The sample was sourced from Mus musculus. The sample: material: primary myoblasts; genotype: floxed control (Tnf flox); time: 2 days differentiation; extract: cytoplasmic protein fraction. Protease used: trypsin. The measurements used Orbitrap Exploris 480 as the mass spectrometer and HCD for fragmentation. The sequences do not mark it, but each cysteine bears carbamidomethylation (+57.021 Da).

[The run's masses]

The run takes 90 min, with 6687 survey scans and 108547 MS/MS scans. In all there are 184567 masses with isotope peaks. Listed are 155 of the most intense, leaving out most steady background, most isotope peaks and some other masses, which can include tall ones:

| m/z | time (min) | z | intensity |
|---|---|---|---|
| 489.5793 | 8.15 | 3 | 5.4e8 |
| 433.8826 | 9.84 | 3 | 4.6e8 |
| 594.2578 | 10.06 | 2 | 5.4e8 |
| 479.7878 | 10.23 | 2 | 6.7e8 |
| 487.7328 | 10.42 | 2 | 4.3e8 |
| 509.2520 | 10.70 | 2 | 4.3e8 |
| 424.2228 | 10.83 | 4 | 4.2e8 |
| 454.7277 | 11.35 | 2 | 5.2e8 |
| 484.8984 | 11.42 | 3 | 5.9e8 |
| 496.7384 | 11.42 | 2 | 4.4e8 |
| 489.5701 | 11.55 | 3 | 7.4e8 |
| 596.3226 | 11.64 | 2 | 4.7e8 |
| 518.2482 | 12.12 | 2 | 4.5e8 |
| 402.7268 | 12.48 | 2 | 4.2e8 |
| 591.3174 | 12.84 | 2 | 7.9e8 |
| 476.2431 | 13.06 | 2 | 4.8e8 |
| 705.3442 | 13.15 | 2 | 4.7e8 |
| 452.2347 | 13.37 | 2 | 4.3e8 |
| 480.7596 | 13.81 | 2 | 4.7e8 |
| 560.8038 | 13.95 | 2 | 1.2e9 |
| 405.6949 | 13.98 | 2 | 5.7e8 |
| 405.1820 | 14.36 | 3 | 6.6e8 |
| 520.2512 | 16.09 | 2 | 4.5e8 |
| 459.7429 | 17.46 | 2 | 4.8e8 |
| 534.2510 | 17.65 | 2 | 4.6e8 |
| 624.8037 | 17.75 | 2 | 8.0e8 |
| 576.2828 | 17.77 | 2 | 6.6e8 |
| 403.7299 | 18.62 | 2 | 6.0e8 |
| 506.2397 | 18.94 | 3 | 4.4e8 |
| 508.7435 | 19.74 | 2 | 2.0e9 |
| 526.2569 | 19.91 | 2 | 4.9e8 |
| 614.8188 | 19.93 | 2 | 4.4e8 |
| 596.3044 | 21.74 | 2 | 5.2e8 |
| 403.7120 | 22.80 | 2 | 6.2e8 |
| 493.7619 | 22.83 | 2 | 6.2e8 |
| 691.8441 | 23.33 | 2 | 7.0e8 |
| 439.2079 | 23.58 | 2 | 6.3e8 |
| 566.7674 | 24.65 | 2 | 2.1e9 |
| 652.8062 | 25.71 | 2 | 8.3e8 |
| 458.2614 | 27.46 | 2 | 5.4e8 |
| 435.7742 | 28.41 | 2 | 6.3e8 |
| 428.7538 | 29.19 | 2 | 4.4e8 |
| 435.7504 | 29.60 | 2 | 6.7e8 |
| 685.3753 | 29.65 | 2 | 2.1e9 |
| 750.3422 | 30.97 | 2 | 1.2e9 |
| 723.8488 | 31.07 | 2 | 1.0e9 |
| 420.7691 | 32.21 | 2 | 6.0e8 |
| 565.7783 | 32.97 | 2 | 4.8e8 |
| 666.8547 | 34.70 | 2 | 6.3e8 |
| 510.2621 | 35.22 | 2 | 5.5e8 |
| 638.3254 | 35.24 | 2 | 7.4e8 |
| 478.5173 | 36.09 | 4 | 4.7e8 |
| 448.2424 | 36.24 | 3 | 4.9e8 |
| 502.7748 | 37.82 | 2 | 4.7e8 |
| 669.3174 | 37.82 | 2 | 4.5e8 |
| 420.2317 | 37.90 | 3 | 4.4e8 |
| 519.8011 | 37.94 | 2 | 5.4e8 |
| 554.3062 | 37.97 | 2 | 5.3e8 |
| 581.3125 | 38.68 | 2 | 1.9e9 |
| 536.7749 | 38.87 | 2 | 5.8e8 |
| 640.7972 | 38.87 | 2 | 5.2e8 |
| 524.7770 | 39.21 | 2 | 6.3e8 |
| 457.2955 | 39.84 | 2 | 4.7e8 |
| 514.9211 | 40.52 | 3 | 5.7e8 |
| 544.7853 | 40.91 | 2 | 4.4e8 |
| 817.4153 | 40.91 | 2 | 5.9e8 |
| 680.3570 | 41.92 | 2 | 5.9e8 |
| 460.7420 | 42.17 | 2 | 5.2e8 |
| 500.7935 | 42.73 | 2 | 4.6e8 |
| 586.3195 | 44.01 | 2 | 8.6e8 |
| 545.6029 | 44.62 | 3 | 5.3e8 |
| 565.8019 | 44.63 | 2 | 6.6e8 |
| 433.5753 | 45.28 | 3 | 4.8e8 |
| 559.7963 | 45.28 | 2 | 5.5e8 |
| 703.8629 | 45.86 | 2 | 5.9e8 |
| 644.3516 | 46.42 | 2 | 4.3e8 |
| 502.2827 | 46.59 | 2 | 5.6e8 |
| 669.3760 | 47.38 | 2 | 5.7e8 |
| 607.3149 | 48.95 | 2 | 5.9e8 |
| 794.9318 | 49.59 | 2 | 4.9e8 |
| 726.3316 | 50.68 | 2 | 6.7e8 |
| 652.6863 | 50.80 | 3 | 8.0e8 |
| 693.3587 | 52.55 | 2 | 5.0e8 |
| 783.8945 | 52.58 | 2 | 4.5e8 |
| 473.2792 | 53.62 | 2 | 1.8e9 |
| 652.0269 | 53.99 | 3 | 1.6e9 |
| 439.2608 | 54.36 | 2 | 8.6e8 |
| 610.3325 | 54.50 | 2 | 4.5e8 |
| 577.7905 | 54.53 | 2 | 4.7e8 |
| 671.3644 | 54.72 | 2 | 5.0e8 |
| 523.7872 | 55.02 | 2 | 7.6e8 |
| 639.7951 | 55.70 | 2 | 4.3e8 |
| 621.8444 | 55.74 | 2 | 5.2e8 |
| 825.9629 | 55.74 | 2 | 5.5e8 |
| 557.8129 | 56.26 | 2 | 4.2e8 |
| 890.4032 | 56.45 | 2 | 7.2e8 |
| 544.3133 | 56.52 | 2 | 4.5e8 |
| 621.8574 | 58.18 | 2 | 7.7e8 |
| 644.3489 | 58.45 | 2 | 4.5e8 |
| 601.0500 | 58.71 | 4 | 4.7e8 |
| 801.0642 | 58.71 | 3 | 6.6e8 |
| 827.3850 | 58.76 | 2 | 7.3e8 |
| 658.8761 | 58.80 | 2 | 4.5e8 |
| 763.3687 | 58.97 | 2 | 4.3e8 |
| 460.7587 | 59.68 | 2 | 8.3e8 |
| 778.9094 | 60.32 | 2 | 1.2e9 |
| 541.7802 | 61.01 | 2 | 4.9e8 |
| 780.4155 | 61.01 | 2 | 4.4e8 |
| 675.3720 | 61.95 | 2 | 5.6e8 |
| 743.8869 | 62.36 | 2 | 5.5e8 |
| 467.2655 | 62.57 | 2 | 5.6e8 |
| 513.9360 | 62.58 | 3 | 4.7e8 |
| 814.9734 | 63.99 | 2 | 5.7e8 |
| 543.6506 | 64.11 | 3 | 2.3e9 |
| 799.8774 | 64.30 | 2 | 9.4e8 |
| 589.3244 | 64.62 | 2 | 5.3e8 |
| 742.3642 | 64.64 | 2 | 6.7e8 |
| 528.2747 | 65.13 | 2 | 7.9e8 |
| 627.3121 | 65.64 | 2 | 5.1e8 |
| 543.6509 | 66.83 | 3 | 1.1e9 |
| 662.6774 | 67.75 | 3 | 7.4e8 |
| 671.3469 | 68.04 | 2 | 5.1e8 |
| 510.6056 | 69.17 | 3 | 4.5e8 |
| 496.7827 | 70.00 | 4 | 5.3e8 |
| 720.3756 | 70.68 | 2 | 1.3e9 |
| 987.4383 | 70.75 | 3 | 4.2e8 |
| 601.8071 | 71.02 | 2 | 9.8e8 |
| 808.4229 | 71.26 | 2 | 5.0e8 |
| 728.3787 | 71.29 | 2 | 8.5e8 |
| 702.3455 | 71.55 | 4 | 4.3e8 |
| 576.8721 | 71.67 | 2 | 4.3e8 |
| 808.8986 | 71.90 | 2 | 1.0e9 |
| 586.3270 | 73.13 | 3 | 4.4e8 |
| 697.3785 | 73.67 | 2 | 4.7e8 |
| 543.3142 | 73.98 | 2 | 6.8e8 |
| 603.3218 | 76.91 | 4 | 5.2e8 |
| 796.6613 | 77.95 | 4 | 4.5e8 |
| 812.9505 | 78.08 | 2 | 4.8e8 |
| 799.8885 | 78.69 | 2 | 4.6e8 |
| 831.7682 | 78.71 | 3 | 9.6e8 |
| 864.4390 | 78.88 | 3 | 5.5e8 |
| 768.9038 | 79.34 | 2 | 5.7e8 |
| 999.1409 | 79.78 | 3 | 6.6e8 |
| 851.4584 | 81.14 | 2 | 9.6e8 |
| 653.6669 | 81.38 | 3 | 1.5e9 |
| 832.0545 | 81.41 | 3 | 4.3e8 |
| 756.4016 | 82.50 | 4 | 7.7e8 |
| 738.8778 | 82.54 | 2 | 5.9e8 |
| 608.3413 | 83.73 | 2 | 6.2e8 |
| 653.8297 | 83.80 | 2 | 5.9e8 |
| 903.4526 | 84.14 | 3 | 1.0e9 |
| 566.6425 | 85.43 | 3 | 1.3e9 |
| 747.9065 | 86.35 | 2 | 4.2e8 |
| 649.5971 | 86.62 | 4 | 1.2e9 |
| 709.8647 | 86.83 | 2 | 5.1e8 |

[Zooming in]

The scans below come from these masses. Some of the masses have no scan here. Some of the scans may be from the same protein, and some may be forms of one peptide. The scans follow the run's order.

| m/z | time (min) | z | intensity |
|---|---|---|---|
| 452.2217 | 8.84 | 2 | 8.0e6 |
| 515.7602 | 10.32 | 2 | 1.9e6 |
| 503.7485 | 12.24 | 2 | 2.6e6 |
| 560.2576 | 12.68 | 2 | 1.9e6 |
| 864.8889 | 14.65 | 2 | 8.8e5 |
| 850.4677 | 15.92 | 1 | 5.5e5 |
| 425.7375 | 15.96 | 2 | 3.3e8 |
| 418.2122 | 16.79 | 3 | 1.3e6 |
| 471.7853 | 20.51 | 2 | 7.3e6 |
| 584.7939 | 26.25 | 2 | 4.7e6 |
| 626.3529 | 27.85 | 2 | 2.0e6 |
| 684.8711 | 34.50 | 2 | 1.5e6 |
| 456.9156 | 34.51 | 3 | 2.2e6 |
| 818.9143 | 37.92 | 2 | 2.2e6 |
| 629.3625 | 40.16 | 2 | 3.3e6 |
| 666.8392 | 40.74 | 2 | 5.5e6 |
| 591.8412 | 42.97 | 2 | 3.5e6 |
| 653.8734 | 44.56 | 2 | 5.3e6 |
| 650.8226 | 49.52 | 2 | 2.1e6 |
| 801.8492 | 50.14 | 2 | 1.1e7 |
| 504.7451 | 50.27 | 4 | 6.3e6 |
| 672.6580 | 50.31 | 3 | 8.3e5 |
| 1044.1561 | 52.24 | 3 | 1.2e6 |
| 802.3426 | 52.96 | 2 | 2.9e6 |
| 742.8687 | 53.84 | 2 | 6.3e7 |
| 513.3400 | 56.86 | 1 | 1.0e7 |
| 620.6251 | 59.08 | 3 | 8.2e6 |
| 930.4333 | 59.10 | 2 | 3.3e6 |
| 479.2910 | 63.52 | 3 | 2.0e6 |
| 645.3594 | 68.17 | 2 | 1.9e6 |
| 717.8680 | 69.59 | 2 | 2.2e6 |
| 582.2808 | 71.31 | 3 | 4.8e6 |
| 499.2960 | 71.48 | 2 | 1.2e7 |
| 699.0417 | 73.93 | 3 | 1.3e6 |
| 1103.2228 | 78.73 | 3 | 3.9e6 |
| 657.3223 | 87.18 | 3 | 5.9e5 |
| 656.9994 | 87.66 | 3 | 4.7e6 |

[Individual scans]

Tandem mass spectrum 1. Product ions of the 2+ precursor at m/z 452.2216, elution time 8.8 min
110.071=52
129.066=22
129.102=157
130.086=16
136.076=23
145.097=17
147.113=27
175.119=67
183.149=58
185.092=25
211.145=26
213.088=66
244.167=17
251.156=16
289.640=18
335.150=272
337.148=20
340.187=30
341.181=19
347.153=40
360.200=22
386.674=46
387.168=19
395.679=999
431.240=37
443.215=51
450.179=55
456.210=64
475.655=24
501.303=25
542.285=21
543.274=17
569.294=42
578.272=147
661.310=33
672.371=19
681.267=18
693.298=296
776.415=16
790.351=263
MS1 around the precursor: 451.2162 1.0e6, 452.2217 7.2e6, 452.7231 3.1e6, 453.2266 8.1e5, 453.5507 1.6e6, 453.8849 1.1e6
Peaks accounted for: 175.119 y1, 335.150 y2, 450.179 y3, 693.298 y5, 347.153 y5^2, 790.351 y6, 395.679 y6^2, 211.145 b2, 569.294 b5, 386.674 y6-H2O^2, 387.168 y6-NH3^2, 183.149 a2, 443.215 precursor-H2O^2, 341.181 PKD internal, 456.210 PKDD internal
Proposed sequence: LPKDDCR
Estimated confidence: 75%
Not ruled out: none

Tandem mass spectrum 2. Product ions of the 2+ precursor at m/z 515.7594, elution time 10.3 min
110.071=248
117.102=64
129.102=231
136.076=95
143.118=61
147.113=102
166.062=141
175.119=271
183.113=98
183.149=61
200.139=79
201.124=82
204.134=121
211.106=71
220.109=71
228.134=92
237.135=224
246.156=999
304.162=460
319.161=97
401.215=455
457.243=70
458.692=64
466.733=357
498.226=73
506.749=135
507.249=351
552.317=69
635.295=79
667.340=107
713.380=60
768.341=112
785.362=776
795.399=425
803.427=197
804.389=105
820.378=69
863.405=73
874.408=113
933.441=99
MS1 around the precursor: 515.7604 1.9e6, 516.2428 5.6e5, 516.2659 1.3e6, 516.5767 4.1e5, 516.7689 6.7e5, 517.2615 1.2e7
Peaks accounted for: 175.119 y1, 246.156 y2, 874.408 y8, 785.362 b7, 237.135 b2-NH3, 768.341 b7-NH3, 506.749 precursor-H2O^2, 507.249 precursor-NH3^2
Proposed sequence: RPGMEVDAR
Estimated confidence: 40%
Not ruled out: none
Protein: Dihydropyrimidinase-like 3 (Dpysl3, E9PWE8), if the peptide is right

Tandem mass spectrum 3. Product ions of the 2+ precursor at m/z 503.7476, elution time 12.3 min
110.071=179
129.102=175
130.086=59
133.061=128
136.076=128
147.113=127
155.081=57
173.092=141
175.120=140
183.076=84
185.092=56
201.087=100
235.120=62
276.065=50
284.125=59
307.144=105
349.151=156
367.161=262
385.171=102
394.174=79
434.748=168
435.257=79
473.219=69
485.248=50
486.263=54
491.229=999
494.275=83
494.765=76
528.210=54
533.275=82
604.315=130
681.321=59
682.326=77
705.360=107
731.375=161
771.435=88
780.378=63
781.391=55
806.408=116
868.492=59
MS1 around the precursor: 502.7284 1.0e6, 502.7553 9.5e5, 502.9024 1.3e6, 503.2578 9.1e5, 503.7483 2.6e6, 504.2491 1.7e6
Peaks accounted for: 147.113 y1, 307.144 y2, 394.174 y3, 491.229 y4, 604.315 y5, 705.360 y6, 806.408 y7, 201.087 b2, 129.102 y1-H2O, 130.086 y1-NH3, 473.219 y4-H2O, 183.076 b2-H2O, 284.125 b3-H2O, 385.171 b4-H2O, 173.092 a2, 185.092 PS internal
Proposed sequence: EATTIPSCK
Estimated confidence: 99%
Not ruled out: none
Protein: Nascent polypeptide-associated complex subunit alpha, muscle-specific form (Naca, P70670)

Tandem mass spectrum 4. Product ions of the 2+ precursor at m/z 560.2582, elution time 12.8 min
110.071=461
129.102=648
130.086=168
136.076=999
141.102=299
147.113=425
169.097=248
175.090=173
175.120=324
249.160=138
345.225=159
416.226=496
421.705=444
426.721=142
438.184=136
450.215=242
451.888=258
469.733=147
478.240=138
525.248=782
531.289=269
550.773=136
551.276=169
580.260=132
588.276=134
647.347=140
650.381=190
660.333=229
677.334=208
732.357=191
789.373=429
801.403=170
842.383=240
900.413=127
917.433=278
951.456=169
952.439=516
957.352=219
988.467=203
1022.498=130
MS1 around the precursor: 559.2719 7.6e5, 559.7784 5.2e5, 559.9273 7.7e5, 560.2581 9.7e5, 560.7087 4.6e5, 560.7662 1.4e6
Peaks accounted for: 175.120 y1, 345.225 y3, 531.289 y5, 660.333 y6, 789.373 y7, 917.433 y8, 988.467 y9, 900.413 y8-NH3, 450.215 y8-H2O^2, 175.090 a2
Proposed sequence: MAQEEADGIR
Estimated confidence: 99%
Not ruled out: none
Protein: Sorting nexin-33 (Snx33, Q4VAA7)

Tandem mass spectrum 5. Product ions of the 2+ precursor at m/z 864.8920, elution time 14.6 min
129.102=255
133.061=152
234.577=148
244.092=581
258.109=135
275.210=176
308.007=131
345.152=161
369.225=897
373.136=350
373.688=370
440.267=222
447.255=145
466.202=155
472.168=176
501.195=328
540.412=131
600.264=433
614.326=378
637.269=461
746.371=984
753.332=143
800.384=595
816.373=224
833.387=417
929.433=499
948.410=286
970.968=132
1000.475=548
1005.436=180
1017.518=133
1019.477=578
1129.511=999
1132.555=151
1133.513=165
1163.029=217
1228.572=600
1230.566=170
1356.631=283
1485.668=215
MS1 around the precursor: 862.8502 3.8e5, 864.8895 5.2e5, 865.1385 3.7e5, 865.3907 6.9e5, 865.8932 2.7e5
Peaks accounted for: 369.225 y3, 440.267 y4, 614.326 y6, 800.384 y8, 929.433 y9, 1000.475 y10, 1129.511 y11, 1228.572 y12, 1356.631 y13, 1485.668 y14, 244.092 b2, 373.136 b3, 501.195 b4, 600.264 b5, 258.109 QE internal
Proposed sequence: DQEQVEAEGESSAPPR
Estimated confidence: 99%
Not ruled out: none
Protein: DET1- and DDB1-associated protein 1 (Dda1, Q9D9Z5)

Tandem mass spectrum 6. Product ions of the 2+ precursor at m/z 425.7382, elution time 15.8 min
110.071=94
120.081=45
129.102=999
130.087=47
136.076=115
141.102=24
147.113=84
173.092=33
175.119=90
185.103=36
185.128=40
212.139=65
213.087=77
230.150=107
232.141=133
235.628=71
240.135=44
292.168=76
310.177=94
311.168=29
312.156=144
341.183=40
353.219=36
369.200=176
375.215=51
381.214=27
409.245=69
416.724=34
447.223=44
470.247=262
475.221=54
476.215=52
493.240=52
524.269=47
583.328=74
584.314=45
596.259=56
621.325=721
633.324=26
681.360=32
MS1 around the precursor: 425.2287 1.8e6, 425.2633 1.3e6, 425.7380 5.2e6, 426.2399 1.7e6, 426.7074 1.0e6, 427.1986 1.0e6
Peaks accounted for: 147.113 y1, 310.177 y2, 409.245 y3, 524.269 y4, 621.325 y5, 311.168 y5^2, 375.215 y6^2, 230.150 b2, 129.102 y1-H2O, 130.087 y1-NH3, 292.168 y2-H2O, 212.139 b2-H2O, 312.156 PDV internal, 341.183 KPD internal, 475.221 PDVY internal, 136.076 imm. Y
Proposed sequence: TKPDVYK
Estimated confidence: 99%
Not ruled out: none
Protein: Nascent polypeptide-associated complex subunit alpha, muscle-specific form (Naca, P70670)

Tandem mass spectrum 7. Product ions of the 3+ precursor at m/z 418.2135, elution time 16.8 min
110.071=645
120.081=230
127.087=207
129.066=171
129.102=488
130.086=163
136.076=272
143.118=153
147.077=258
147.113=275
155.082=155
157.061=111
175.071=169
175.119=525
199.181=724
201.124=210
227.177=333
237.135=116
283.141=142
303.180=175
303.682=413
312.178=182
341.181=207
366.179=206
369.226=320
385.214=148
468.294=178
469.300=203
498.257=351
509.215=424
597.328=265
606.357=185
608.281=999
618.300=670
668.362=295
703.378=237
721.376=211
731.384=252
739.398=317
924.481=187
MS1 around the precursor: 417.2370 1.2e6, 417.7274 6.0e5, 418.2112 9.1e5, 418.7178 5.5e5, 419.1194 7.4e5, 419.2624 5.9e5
Peaks accounted for: 175.119 y1, 312.178 y2, 498.257 y3, 597.328 y4, 668.362 y5, 739.398 y6, 924.481 y8, 341.181 y9^3, 175.071 b2, 157.061 b2-H2O, 147.077 a2, 283.141 PGQ internal, 110.071 imm. H
Proposed sequence: SSGPGQAAVWHR
Estimated confidence: 99%
Not ruled out: none
Protein: 26S proteasome non-ATPase regulatory subunit 13 (Psmd13, Q9WVJ2)

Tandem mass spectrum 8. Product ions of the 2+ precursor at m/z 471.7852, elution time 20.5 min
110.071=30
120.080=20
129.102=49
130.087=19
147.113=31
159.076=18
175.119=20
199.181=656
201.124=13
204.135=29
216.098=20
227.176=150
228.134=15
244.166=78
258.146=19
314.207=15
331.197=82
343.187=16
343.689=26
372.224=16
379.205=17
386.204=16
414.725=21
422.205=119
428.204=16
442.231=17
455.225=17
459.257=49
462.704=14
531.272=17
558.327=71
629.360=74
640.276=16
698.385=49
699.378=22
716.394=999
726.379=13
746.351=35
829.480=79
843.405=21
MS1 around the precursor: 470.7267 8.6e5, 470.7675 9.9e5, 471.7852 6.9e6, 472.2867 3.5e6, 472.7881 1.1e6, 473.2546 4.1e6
Peaks accounted for: 147.113 y1, 244.166 y2, 331.197 y3, 459.257 y4, 558.327 y5, 629.360 y6, 716.394 y7, 829.480 y8, 227.176 b2, 314.207 b3, 129.102 y1-H2O, 130.087 y1-NH3, 442.231 y4-NH3, 698.385 y7-H2O, 199.181 a2, 159.076 SA internal, 201.124 IS internal, 216.098 QS internal, 228.134 VQ internal, 258.146 SAV internal, 386.204 SAVQ internal
Proposed sequence: LISAVQSPK
Estimated confidence: 99%
Not ruled out: none
Protein: Nascent polypeptide-associated complex subunit alpha, muscle-specific form (Naca, P70670)

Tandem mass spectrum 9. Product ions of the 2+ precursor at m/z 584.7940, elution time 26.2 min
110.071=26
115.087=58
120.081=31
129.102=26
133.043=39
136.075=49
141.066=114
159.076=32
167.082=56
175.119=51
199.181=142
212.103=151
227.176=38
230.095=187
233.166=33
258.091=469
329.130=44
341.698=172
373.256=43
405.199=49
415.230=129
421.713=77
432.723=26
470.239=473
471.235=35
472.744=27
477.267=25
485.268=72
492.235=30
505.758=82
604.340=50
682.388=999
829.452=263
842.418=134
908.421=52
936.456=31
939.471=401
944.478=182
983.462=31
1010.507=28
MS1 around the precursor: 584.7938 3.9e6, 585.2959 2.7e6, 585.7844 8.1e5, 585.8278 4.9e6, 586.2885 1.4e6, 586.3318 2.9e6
Peaks accounted for: 175.119 y1, 373.256 y3, 682.388 y6, 341.698 y6^2, 842.418 y7, 421.713 y7^2, 939.471 y8, 470.239 y8^2, 1010.507 y9, 505.758 y9^2, 159.076 b2, 141.066 b2-H2O, 212.103 b3-H2O, 230.095 PC-CO internal, 258.091 PC internal, 329.130 APC internal, 133.043 imm. C(cam)
Proposed sequence: GTAPCPPDVVR
Estimated confidence: 99%
Not ruled out: none
Protein: Nascent polypeptide-associated complex subunit alpha, muscle-specific form (Naca, P70670)

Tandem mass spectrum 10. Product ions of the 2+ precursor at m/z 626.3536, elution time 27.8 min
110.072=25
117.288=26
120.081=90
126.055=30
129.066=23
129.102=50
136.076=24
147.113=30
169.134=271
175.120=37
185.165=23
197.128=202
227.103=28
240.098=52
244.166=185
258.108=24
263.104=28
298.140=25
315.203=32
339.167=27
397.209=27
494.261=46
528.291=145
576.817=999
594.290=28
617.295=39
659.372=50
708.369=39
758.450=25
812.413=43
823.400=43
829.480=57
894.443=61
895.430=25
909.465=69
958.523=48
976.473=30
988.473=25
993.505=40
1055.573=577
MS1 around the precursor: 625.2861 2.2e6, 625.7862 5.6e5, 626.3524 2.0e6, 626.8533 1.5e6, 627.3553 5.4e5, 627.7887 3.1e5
Peaks accounted for: 147.113 y1, 244.166 y2, 315.203 y3, 659.372 y7, 829.480 y9, 958.523 y10, 1055.573 y11, 528.291 y11^2, 576.817 y12^2, 197.128 b2, 494.261 b5, 129.102 y1-H2O, 169.134 a2, 227.103 PE internal, 298.140 PEA internal, 397.209 PEAV internal
Proposed sequence: VPPEAVSASVAPK
Estimated confidence: 99%
Not ruled out: none
Protein: Nascent polypeptide-associated complex subunit alpha, muscle-specific form (Naca, P70670)

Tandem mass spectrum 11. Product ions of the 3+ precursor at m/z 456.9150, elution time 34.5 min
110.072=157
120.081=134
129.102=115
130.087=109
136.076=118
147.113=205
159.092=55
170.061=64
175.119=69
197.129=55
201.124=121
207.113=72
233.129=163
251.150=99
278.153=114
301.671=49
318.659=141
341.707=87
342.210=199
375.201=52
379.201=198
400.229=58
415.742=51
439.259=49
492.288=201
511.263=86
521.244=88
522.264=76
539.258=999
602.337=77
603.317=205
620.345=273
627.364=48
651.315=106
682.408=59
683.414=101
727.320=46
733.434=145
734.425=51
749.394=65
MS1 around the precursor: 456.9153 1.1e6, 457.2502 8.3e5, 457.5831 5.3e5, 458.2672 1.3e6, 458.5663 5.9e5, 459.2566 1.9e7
Peaks accounted for: 147.113 y1, 278.153 y2, 379.201 y3, 492.288 y4, 620.345 y5, 733.434 y6, 415.742 y7^2, 251.150 b2, 539.258 b6, 318.659 b7^2, 749.394 b8, 375.201 b8^2, 129.102 y1-H2O, 130.087 y1-NH3, 602.337 y5-H2O, 603.317 y5-NH3, 301.671 y5-H2O^2, 521.244 b6-H2O, 511.263 a6, 110.072 imm. H
Proposed sequence: IHSSGGPLQITMK
Estimated confidence: 99%
Not ruled out: none
Protein: Phosphopantothenate--cysteine ligase (Ppcs, Q8VDG5)

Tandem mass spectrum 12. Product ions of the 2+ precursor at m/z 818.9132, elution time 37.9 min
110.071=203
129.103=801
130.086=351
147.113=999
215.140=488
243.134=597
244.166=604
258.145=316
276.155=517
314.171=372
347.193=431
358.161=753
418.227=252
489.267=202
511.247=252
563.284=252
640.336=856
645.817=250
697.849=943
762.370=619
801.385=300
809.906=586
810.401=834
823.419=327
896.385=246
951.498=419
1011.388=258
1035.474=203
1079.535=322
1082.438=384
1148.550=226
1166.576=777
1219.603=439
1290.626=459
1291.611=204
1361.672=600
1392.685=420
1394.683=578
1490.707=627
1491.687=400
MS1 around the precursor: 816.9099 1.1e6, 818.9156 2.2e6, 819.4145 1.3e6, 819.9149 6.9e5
Peaks accounted for: none
Proposed sequence: no reliable match

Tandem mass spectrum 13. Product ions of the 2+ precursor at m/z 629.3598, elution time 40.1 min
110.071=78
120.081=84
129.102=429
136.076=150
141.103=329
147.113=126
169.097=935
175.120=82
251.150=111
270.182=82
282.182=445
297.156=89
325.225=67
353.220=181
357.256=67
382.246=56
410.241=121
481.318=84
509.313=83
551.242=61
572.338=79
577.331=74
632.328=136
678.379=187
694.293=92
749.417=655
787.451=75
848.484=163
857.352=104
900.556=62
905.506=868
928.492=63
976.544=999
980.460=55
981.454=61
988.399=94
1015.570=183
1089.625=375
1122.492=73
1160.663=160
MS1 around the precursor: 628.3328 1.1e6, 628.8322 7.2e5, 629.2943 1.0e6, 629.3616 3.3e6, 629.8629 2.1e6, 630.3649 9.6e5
Peaks accounted for: 175.120 y1, 577.331 y5, 678.379 y6, 749.417 y7, 848.484 y8, 905.506 y9, 976.544 y10, 1089.625 y11, 1160.663 y12, 169.097 b2, 282.182 b3, 353.220 b4, 410.241 b5, 509.313 b6, 141.103 a2, 325.225 a4, 382.246 a5
Proposed sequence: PAIAGVATTTSLR
Estimated confidence: 99%
Not ruled out: none
Protein: Nascent polypeptide-associated complex subunit alpha, muscle-specific form (Naca, P70670)

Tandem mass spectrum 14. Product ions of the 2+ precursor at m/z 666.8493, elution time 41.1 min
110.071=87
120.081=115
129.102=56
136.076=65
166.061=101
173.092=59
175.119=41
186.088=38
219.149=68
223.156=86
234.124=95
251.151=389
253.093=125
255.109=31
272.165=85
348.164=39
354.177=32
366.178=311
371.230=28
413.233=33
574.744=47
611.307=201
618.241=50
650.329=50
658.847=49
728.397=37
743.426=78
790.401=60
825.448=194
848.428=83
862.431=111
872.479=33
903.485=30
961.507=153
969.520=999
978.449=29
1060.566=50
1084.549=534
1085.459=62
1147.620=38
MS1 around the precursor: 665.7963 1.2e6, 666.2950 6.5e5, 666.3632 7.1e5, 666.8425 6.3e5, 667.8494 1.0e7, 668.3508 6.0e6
Peaks accounted for: 175.119 y1, 790.401 y6, 903.485 y7, 110.071 imm. H, 120.081 imm. F, 136.076 imm. Y
Proposed sequence: KDWLFAPHYR
Estimated confidence: 90%
Not ruled out: none
Protein: 26S proteasome non-ATPase regulatory subunit 6 (Psmd6, Q99JI4)

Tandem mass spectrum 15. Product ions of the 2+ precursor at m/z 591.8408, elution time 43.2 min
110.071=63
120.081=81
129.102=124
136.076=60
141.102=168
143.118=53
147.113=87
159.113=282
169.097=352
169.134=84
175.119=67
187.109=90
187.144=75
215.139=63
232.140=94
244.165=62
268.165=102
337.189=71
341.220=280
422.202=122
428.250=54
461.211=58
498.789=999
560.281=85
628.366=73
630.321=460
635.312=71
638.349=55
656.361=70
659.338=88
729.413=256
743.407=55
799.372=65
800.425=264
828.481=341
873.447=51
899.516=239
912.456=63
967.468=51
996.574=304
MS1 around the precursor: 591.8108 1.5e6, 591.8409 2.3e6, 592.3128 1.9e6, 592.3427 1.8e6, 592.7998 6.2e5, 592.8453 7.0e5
Peaks accounted for: 147.113 y1, 244.165 y2, 341.220 y3, 428.250 y4, 628.366 y6, 729.413 y7, 828.481 y8, 899.516 y9, 996.574 y10, 498.789 y10^2, 187.109 b2, 129.102 y1-H2O, 169.097 b2-H2O, 337.189 b4-H2O, 159.113 a2, 268.165 VPA internal
Proposed sequence: SVPAVTSLSPPK
Estimated confidence: 99%
Not ruled out: none
Protein: Nascent polypeptide-associated complex subunit alpha, muscle-specific form (Naca, P70670)

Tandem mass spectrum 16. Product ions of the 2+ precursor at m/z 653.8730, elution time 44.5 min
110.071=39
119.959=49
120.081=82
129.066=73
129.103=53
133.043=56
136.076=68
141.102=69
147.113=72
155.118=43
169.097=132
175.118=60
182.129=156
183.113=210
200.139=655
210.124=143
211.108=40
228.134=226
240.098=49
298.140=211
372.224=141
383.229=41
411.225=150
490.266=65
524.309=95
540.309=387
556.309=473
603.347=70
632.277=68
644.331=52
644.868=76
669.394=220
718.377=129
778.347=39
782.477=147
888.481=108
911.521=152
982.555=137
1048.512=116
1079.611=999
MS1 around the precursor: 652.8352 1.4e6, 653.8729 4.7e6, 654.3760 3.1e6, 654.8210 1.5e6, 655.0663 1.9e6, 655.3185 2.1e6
Peaks accounted for: 147.113 y1, 372.224 y3, 556.309 y5, 669.394 y6, 782.477 y7, 911.521 y8, 982.555 y9, 1079.611 y10, 540.309 y10^2, 228.134 b2, 129.103 y1-H2O, 383.229 y7-NH3^2, 210.124 b2-H2O, 211.108 b2-NH3, 200.139 a2, 644.868 precursor-H2O^2, 141.102 PA-CO internal, 169.097 PA internal, 298.140 PAE internal, 411.225 PAEI internal, 524.309 PAEIL internal
Proposed sequence: QVPAEILPSPQK
Estimated confidence: 99%
Not ruled out: none
Protein: Nascent polypeptide-associated complex subunit alpha, muscle-specific form (Naca, P70670)
Further peaks fit a co-eluting peptide: EQCGLDLSIDR, charge 2, m/z 653.31; its peaks: 175.118 y1, 490.266 y4, 603.347 y5, 718.377 y6, 888.481 y8, 1048.512 y9

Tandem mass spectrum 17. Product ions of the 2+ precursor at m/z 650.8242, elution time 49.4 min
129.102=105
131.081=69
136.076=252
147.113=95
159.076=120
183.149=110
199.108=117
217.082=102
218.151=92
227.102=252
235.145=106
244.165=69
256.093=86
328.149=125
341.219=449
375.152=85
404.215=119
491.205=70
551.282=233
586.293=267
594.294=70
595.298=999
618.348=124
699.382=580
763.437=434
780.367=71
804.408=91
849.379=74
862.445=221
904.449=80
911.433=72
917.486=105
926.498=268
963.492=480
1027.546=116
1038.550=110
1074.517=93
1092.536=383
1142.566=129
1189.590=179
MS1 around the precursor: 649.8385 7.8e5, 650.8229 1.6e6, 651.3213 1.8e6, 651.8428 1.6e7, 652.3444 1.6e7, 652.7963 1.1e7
Peaks accounted for: 147.113 y1, 218.151 y2, 404.215 y4, 551.282 y5, 763.437 y7, 926.498 y8, 1027.546 y9, 1142.566 y10, 159.076 b2, 375.152 b4, 129.102 y1-H2O, 256.093 b3-H2O, 131.081 a2, 136.076 imm. Y
Proposed sequence: ASDTYIVFGEAK
Estimated confidence: 99%
Not ruled out: none
Protein: Nascent polypeptide-associated complex subunit alpha, muscle-specific form (Naca, P70670)

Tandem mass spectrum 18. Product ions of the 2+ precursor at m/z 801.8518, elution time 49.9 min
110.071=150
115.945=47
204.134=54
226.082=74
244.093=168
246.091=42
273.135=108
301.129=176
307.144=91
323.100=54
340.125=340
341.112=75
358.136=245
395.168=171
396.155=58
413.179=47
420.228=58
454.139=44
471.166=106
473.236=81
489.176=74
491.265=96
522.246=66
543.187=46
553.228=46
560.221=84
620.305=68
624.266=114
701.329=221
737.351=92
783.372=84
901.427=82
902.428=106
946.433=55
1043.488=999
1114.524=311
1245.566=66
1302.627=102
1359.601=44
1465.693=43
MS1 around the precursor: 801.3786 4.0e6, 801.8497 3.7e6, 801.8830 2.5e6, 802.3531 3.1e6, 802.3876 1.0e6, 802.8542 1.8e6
Peaks accounted for: 307.144 y2, 420.228 y3, 491.265 y4, 620.305 y5, 783.372 y6, 946.433 y7, 1043.488 y8, 522.246 y8^2, 1114.524 y9, 1245.566 y10, 1359.601 y11, 244.093 b2, 358.136 b3, 489.176 b4, 226.082 b2-H2O, 340.125 b3-H2O, 341.112 b3-NH3, 471.166 b4-H2O, 543.187 b5-NH3, 246.091 NM internal, 553.228 PYYE internal, 624.266 PYYEA internal, 737.351 PYYEAL internal
Proposed sequence: ENNMAPYYEALCK
Estimated confidence: 99%
Not ruled out: none
Protein: 26S proteasome non-ATPase regulatory subunit 6 (Psmd6, Q99JI4)

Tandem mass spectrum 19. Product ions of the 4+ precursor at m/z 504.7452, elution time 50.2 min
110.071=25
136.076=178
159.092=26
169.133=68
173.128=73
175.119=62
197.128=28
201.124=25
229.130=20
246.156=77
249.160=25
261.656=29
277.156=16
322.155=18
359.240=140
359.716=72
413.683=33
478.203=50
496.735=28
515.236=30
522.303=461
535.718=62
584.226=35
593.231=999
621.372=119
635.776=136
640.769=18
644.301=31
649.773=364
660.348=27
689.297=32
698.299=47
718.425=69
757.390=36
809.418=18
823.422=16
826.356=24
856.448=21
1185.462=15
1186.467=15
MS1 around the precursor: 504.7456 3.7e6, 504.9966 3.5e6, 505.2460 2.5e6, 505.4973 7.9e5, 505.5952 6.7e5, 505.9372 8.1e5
Peaks accounted for: 175.119 y1, 246.156 y2, 359.240 y3, 522.303 y4, 261.656 y4^2, 621.372 y5, 718.425 y6, 359.716 y6^2, 515.236 b4, 689.297 b6, 826.356 b7, 413.683 b7^2, 478.203 b8^2, 535.718 b9^2, 1185.462 b10, 593.231 b10^2, 649.773 b11^2, 698.299 b12^2, 229.130 y2-NH3, 584.226 b10-H2O^2, 640.769 b11-H2O^2, 169.133 PV-CO internal, 197.128 PV internal, 249.160 YL-CO internal, 277.156 YL internal, 110.071 imm. H, 136.076 imm. Y, 159.092 imm. W, 1186.467 b10 iso1
Proposed sequence: RGWDSSHEDDLPVYLAR
Estimated confidence: 99%
Not ruled out: none
Protein: Dihydropyrimidinase-like 3 (Dpysl3, E9PWE8)

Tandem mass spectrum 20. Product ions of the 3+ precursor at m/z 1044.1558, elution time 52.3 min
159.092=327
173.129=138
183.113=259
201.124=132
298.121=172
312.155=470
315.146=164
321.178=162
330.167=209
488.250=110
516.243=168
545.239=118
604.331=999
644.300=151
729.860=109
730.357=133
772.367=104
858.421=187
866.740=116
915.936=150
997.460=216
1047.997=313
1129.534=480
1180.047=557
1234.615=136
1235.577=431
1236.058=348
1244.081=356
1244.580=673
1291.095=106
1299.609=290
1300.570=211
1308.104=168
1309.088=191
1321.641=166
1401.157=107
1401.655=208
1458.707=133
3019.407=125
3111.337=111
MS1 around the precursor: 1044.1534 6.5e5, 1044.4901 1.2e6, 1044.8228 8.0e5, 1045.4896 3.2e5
Peaks accounted for: 321.178 y3, 604.331 y6, 1234.615 y12, 1321.641 y13, 1458.707 y14, 729.860 y14^2, 858.421 y17^2, 915.936 y18^2, 997.460 y19^2, 1047.997 y20^2, 1129.534 y21^2, 1180.047 y22^2, 1244.081 y23^2, 1308.104 y24^2, 1401.157 y25^2, 201.124 b2, 330.167 b3, 516.243 b4, 644.300 b5, 772.367 b6, 1300.570 b10, 1235.577 y23-NH3^2, 1299.609 y24-NH3^2, 183.113 b2-H2O, 312.155 b3-H2O, 173.129 a2, 488.250 a4, 315.146 WQ internal, 545.239 TEWQ internal, 159.092 imm. W, 730.357 y14^2 iso1, 1244.580 y23^2 iso1, 1401.655 y25^2 iso1
Proposed sequence: VTEWQQTYTYDSGIHSGVNTCVPSVSSK
Estimated confidence: 99%
Not ruled out: none
Protein: Junction plakoglobin (Jup, Q02257)

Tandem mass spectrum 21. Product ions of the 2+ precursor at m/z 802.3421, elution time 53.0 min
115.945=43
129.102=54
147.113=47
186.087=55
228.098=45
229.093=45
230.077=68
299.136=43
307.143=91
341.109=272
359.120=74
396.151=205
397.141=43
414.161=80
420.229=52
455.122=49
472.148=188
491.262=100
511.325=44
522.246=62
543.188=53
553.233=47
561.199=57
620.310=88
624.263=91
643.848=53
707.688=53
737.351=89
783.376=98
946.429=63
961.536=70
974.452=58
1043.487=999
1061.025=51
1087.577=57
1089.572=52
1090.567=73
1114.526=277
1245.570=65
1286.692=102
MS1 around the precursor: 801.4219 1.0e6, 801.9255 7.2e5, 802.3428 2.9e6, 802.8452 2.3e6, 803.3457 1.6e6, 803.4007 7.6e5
Against scan 18, this peptide measures about 0.98 Da heavier. Recurring here: that scan's y4, y5, y6, y7, y8, y8^2, y9 and y10. Shifted by that mass: that scan's b3 to 359.120.
Peaks accounted for: 147.113 y1, 307.143 y2, 420.229 y3, 491.262 y4, 620.310 y5, 783.376 y6, 946.429 y7, 1043.487 y8, 522.246 y8^2, 1114.526 y9, 1245.570 y10, 359.120 b3, 561.199 b5, 129.102 y1-H2O, 341.109 b3-H2O, 472.148 b4-H2O, 543.188 b5-H2O, 230.077 N(deam)N internal, 553.233 PYYE internal, 624.263 PYYEA internal, 737.351 PYYEAL internal
Proposed sequence: EN(deam)NMAPYYEALCK
Estimated confidence: 60%
Not ruled out: ENN(deam)MAPYYEALCK (40%)
The peaks do not settle the modification site.
Protein: 26S proteasome non-ATPase regulatory subunit 6 (Psmd6, Q99JI4)

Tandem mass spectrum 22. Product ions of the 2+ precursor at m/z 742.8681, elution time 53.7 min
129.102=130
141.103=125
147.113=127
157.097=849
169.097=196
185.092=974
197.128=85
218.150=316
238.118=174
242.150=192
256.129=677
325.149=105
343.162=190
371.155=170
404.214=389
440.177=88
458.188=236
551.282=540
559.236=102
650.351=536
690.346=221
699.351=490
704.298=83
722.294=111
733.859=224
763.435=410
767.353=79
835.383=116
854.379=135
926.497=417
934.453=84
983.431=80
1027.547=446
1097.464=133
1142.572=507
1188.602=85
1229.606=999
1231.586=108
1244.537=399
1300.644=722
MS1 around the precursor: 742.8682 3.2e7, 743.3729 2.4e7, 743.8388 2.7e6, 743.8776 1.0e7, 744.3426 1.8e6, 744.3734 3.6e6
Against scan 17, the neutral mass is about 184.09 Da heavier. Shared peaks include that scan's y1, y2, y4, y5, y7, y8, y9 and y10. Shifted by that mass: scan 17's b2 to 343.162 (b4 here), b4 to 559.236 (b6 here).
Peaks accounted for: 147.113 y1, 218.150 y2, 404.214 y4, 551.282 y5, 650.351 y6, 763.435 y7, 926.497 y8, 1027.547 y9, 1142.572 y10, 1229.606 y11, 1300.644 y12, 699.351 y13^2, 185.092 b2, 256.129 b3, 343.162 b4, 458.188 b5, 559.236 b6, 722.294 b7, 835.383 b8, 934.453 b9, 129.102 y1-H2O, 690.346 y13-H2O^2, 238.118 b3-H2O, 325.149 b4-H2O, 440.177 b5-H2O, 157.097 a2, 733.859 precursor-H2O^2, 141.103 PA-CO internal, 169.097 PA internal, 371.155 PASD internal
Proposed sequence: SPASDTYIVFGEAK
Estimated confidence: 99%
Not ruled out: none
Protein: Nascent polypeptide-associated complex subunit alpha, muscle-specific form (Naca, P70670)
Further peaks fit a co-eluting peptide: IQFNESFAEMNR, charge 2, m/z 743.34; its peaks: 242.150 b2, 767.353 y6, 854.379 y7, 983.431 y8, 1097.464 y9, 1244.537 y10

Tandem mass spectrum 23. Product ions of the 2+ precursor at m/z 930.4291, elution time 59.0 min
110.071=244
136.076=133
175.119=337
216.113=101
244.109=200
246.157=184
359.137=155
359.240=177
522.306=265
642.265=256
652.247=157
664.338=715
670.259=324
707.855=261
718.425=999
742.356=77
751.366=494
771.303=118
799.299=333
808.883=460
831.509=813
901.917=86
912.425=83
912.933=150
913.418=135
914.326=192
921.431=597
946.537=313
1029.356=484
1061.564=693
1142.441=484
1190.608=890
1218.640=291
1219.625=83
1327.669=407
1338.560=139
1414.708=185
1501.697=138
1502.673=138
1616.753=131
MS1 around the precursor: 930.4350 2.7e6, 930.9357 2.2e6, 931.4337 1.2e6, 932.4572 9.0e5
Compared with scan 19, this peptide measures about 156.11 Da lighter. Recurring here: scan 19's y1, y2, y3, y4 and y6. Moved by the same mass: that scan's b4 to 359.137 (b3 here), b7 to 670.259 (b6 here), b10 to 1029.356 (b9 here).
Peaks accounted for: 175.119 y1, 246.157 y2, 359.240 y3, 522.306 y4, 718.425 y6, 831.509 y7, 946.537 y8, 1061.564 y9, 1190.608 y10, 1327.669 y11, 664.338 y11^2, 1414.708 y12, 707.855 y12^2, 751.366 y13^2, 1616.753 y14, 808.883 y14^2, 901.917 y15^2, 244.109 b2, 359.137 b3, 670.259 b6, 799.299 b7, 914.326 b8, 1029.356 b9, 1142.441 b10, 1338.560 b12, 742.356 y13-H2O^2, 652.247 b6-H2O, 216.113 a2, 642.265 a6, 771.303 a7, 921.431 precursor-H2O^2, 110.071 imm. H, 136.076 imm. Y
Proposed sequence: GWDSSHEDDLPVYLAR
Estimated confidence: 99%
Not ruled out: none
Protein: Dihydropyrimidinase-like 3 (Dpysl3, E9PWE8)

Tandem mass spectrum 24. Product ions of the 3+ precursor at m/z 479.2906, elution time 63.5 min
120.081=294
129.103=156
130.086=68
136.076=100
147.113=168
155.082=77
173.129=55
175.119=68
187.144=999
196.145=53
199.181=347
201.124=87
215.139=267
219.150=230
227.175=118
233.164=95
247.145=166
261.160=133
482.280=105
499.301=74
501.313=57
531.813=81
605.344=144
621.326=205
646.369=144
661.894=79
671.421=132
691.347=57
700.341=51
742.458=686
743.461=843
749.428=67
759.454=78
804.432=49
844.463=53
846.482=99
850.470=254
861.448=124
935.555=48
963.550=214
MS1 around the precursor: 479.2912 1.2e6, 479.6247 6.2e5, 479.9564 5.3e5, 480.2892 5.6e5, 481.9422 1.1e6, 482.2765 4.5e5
Peaks accounted for: 147.113 y1, 621.326 y5, 749.428 y6, 850.470 y7, 963.550 y8, 482.280 y8^2, 531.813 y9^2, 605.344 y10^2, 661.894 y11^2, 227.175 b2, 129.103 y1-H2O, 130.086 y1-NH3, 199.181 a2, 120.081 imm. F, 136.076 imm. Y
Proposed sequence: ILFVITKPDVYK
Estimated confidence: 99%
Not ruled out: none
Protein: Nascent polypeptide-associated complex subunit alpha, muscle-specific form (Naca, P70670)

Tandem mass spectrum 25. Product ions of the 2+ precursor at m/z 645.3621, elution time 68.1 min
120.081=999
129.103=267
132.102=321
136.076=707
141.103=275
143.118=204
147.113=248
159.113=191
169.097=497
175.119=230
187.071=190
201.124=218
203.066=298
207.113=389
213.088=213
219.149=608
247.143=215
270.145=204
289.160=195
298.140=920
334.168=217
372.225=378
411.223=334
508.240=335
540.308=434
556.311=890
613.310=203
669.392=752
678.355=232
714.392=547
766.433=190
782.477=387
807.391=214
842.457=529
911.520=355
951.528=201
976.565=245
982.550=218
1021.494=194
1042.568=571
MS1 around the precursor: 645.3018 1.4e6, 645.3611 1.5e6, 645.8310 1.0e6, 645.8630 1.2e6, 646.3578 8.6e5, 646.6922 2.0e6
Relative to scan 16, the neutral mass is about 17.02 Da lighter. Recurring here: that scan's y1, y3, y5, y6, y7, y8, y9 and y10^2.
Peaks accounted for: 147.113 y1, 372.225 y3, 556.311 y5, 669.392 y6, 782.477 y7, 911.520 y8, 982.550 y9, 540.308 y10^2, 508.240 b5, 129.103 y1-H2O, 298.140 PAE internal, 411.223 PAEI internal
Proposed sequence: (pyro)-QVPAEILPSPQK
Estimated confidence: 99%
Not ruled out: none
Protein: Nascent polypeptide-associated complex subunit alpha, muscle-specific form (Naca, P70670)

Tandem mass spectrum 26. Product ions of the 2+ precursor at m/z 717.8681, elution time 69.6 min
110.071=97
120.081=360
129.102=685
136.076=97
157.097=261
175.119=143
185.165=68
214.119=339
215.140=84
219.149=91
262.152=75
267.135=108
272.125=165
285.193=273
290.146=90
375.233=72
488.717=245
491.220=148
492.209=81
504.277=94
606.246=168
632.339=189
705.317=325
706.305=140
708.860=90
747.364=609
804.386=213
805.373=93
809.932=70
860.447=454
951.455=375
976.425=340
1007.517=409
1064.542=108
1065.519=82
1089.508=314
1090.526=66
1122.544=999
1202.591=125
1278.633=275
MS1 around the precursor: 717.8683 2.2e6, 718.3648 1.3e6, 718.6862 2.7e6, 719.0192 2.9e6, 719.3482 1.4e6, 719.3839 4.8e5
Peaks accounted for: 175.119 y1, 262.152 y2, 375.233 y3, 504.277 y4, 632.339 y5, 747.364 y6, 860.447 y7, 1007.517 y8, 1122.544 y9, 1278.633 y11, 157.097 b2, 214.119 b3, 129.102 a2, 708.860 precursor-H2O^2, 272.125 GVD internal, 120.081 imm. F
Proposed sequence: GVGVDFIDQELSR
Estimated confidence: 99%
Not ruled out: none
Protein: 26S proteasome non-ATPase regulatory subunit 6 (Psmd6, Q99JI4)

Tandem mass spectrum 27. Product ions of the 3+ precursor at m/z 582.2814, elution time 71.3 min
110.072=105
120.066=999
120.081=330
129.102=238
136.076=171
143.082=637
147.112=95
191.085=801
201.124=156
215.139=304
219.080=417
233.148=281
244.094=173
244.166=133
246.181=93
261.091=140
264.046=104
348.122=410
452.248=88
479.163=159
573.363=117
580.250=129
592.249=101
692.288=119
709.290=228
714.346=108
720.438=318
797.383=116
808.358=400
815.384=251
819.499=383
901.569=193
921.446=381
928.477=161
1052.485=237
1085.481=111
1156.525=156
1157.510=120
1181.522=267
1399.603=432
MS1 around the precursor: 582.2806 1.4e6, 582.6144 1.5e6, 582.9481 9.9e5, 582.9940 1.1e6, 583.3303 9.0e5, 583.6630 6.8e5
Peaks accounted for: 120.066 y1, 233.148 y2, 219.080 b2, 348.122 b3, 479.163 b4, 592.249 b5, 1085.481 b9, 1156.525 b10, 1399.603 b12, 215.139 y2-H2O, 191.085 a2, 244.094 QD internal, 261.091 ME internal, 110.072 imm. H
Proposed sequence: SMEMLVEHQAQDILT
Estimated confidence: 99%
Not ruled out: none
Protein: 26S proteasome non-ATPase regulatory subunit 13 (Psmd13, Q9WVJ2)

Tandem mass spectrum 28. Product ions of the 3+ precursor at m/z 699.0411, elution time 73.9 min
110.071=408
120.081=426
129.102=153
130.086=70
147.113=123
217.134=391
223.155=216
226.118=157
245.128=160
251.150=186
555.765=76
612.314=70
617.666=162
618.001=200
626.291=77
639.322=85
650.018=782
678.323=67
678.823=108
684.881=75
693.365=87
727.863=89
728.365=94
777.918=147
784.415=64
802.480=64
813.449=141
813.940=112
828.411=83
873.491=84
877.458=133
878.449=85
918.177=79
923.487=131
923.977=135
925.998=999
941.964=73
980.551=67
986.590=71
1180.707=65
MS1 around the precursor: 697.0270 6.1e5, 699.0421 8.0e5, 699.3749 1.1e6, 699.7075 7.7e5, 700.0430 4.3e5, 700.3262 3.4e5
Peaks accounted for: 147.113 y1, 828.411 y9, 684.881 y14^2, 777.918 y15^2, 813.449 y16^2, 877.458 y17^2, 925.998 y18^2, 617.666 y18^3, 650.018 y19^3, 245.128 b2, 129.102 y1-H2O, 130.086 y1-NH3, 217.134 a2, 693.365 precursor-NH3^3, 226.118 PQ internal, 120.081 imm. F, 618.001 y18^3 iso1
Proposed sequence: FPPQAWLSALRPSGPAQSGK
Estimated confidence: 90%
Not ruled out: none
Protein: Phosphopantothenate--cysteine ligase (Ppcs, Q8VDG5)

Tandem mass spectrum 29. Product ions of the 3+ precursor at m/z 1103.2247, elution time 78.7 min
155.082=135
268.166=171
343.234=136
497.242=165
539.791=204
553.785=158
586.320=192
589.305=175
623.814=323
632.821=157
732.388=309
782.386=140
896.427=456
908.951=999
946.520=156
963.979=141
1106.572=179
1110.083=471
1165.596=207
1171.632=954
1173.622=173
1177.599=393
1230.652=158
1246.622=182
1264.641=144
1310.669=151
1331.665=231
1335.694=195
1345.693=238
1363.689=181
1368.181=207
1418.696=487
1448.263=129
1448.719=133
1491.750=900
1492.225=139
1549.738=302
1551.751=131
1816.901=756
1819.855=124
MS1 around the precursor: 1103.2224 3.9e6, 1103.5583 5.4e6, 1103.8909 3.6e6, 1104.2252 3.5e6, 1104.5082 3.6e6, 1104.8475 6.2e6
Peaks accounted for: 343.234 y3, 732.388 y7, 946.520 y9, 1171.632 y11, 586.320 y11^2, 1331.665 y12, 1418.696 y13, 1549.738 y14, 1816.901 y17, 908.951 y17^2, 782.386 b7, 896.427 b8, 497.242 b9^2, 1106.572 b10, 553.785 b10^2, 1177.599 b11, 589.305 b11^2, 1264.641 b12, 632.821 b12^2, 1491.750 b14, 963.979 y18-H2O^2, 1246.622 b12-H2O, 623.814 b12-H2O^2, 1345.693 b13-H2O, 155.082 PG internal, 268.166 PGL internal
Proposed sequence: AFPSHLENPLASVQPGLMSCPQTLSNTSPVK
Estimated confidence: 99%
Not ruled out: none
Protein: Nascent polypeptide-associated complex subunit alpha, muscle-specific form (Naca, P70670)

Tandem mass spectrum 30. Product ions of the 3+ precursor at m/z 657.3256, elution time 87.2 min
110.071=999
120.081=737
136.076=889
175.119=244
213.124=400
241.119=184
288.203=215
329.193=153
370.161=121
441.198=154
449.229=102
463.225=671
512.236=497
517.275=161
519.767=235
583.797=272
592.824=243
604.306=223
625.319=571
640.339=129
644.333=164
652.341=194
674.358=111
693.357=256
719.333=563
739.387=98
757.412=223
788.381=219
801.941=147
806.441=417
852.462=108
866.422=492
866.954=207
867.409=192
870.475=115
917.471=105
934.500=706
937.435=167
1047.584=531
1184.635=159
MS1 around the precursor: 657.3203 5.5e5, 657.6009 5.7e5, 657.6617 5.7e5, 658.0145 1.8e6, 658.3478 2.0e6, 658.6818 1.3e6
Peaks accounted for: 175.119 y1, 517.275 y5, 604.306 y6, 719.333 y7, 937.435 y9, 870.475 b7, 852.462 b7-H2O, 120.081 imm. F, 136.076 imm. Y
Proposed sequence: QWLIDTLYAFN(deam)SGAVDR
Estimated confidence: 90%
Not ruled out: none
Protein: 26S proteasome non-ATPase regulatory subunit 13 (Psmd13, Q9WVJ2)

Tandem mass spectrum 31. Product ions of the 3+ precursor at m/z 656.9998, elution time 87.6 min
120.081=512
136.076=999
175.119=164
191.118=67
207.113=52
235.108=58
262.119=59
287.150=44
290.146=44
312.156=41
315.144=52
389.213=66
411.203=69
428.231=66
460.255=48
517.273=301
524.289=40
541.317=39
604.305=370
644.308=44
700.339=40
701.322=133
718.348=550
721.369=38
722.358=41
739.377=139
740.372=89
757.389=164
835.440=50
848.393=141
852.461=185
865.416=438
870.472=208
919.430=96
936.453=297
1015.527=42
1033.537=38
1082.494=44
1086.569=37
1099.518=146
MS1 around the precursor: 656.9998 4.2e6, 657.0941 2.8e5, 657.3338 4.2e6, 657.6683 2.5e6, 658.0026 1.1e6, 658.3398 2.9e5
Against scan 30, this peptide measures about 0.98 Da lighter. Shared peaks include scan 30's b7, y1, y5 and y6. Shifted by that mass: scan 30's y7 to 718.348, y9 to 936.453.
Peaks accounted for: 175.119 y1, 290.146 y2, 389.213 y3, 460.255 y4, 517.273 y5, 604.305 y6, 718.348 y7, 865.416 y8, 936.453 y9, 1099.518 y10, 315.144 b2, 428.231 b3, 541.317 b4, 757.389 b6, 870.472 b7, 1033.537 b8, 700.339 y7-H2O, 701.322 y7-NH3, 848.393 y8-NH3, 919.430 y9-NH3, 1082.494 y10-NH3, 411.203 b3-NH3, 524.289 b4-NH3, 739.377 b6-H2O, 852.461 b7-H2O, 1015.527 b8-H2O, 1086.569 b9-H2O, 287.150 a2, 207.113 YA-CO internal, 235.108 YA internal, 262.119 FN internal, 120.081 imm. F, 136.076 imm. Y
Proposed sequence: QWLIDTLYAFNSGAVDR
Estimated confidence: 99%
Not ruled out: none
Protein: 26S proteasome non-ATPase regulatory subunit 13 (Psmd13, Q9WVJ2)

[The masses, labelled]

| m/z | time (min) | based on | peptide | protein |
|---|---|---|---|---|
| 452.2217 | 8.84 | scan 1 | LPKDDCR (uncertain) | - |
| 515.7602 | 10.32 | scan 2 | RPGMEVDAR (only a guess) | Dpysl3, if the peptide is right |
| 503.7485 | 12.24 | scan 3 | EATTIPSCK | Naca |
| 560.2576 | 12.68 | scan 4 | MAQEEADGIR | Snx33 |
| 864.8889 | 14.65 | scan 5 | DQEQVEAEGESSAPPR | Dda1 |
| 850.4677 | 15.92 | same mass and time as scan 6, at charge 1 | TKPDVYK | Naca |
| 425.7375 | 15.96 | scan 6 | TKPDVYK | Naca |
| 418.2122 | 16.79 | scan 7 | SSGPGQAAVWHR | Psmd13 |
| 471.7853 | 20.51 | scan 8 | LISAVQSPK | Naca |
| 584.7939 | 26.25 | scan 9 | GTAPCPPDVVR | Naca |
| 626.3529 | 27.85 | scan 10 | VPPEAVSASVAPK | Naca |
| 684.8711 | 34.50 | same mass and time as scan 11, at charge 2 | IHSSGGPLQITMK | Ppcs |
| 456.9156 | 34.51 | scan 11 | IHSSGGPLQITMK | Ppcs |
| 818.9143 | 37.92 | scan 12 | no label | - |
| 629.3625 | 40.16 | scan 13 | PAIAGVATTTSLR | Naca |
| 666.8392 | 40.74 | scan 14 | KDWLFAPHYR | Psmd6 |
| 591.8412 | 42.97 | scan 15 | SVPAVTSLSPPK | Naca |
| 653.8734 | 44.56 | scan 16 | QVPAEILPSPQK | Naca |
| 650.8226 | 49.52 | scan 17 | ASDTYIVFGEAK | Naca |
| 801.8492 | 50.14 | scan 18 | ENNMAPYYEALCK | Psmd6 |
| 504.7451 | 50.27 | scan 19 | RGWDSSHEDDLPVYLAR | Dpysl3 |
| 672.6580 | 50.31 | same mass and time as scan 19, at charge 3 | RGWDSSHEDDLPVYLAR | Dpysl3 |
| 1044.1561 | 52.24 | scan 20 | VTEWQQTYTYDSGIHSGVNTCVPSVSSK | Jup |
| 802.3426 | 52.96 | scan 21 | EN(deam)NMAPYYEALCK (site uncertain) | Psmd6 |
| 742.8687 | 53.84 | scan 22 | SPASDTYIVFGEAK | Naca |
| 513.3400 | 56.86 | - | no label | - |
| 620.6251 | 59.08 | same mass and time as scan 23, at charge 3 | GWDSSHEDDLPVYLAR | Dpysl3 |
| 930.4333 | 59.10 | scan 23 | GWDSSHEDDLPVYLAR | Dpysl3 |
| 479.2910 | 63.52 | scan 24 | ILFVITKPDVYK | Naca |
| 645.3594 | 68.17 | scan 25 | (pyro)-QVPAEILPSPQK | Naca |
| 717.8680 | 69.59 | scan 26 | GVGVDFIDQELSR | Psmd6 |
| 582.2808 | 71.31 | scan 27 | SMEMLVEHQAQDILT | Psmd13 |
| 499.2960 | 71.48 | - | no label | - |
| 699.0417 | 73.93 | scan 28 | FPPQAWLSALRPSGPAQSGK | Ppcs |
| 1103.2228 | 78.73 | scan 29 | AFPSHLENPLASVQPGLMSCPQTLSNTSPVK | Naca |
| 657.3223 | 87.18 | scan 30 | QWLIDTLYAFN(deam)SGAVDR | Psmd13 |
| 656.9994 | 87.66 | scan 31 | QWLIDTLYAFNSGAVDR | Psmd13 |

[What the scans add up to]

- Scans 3, 6, 8, 9, 10, 13, 15, 16, 17, 22, 24, 25 and 29: 12 peptides of Nascent polypeptide-associated complex subunit alpha, muscle-specific form (Naca, P70670). These scans cover residues 194-235, 550-562, 782-793, 802-810, 843-854, 1671-1679, 1890-1902 and 2074-2099 of its 2187 residues.
- Scans 7, 27, 30 and 31: 3 peptides of 26S proteasome non-ATPase regulatory subunit 13 (Psmd13, Q9WVJ2). These scans cover residues 13-24, 231-247 and 362-376 of its 376 residues.
- Scans 11 and 28: 2 peptides of Phosphopantothenate--cysteine ligase (Ppcs, Q8VDG5). These scans cover residues 96-115 and 196-208 of its 311 residues.
- Scans 14, 18, 21 and 26: 3 peptides of 26S proteasome non-ATPase regulatory subunit 6 (Psmd6, Q99JI4). These scans cover residues 47-59, 284-293 and 324-336 of its 389 residues.
- Scans 19 and 23: 2 peptides of Dihydropyrimidinase-like 3 (Dpysl3, E9PWE8). These scans cover residues 6-22 of its 683 residues. Scan 2 may belong here too.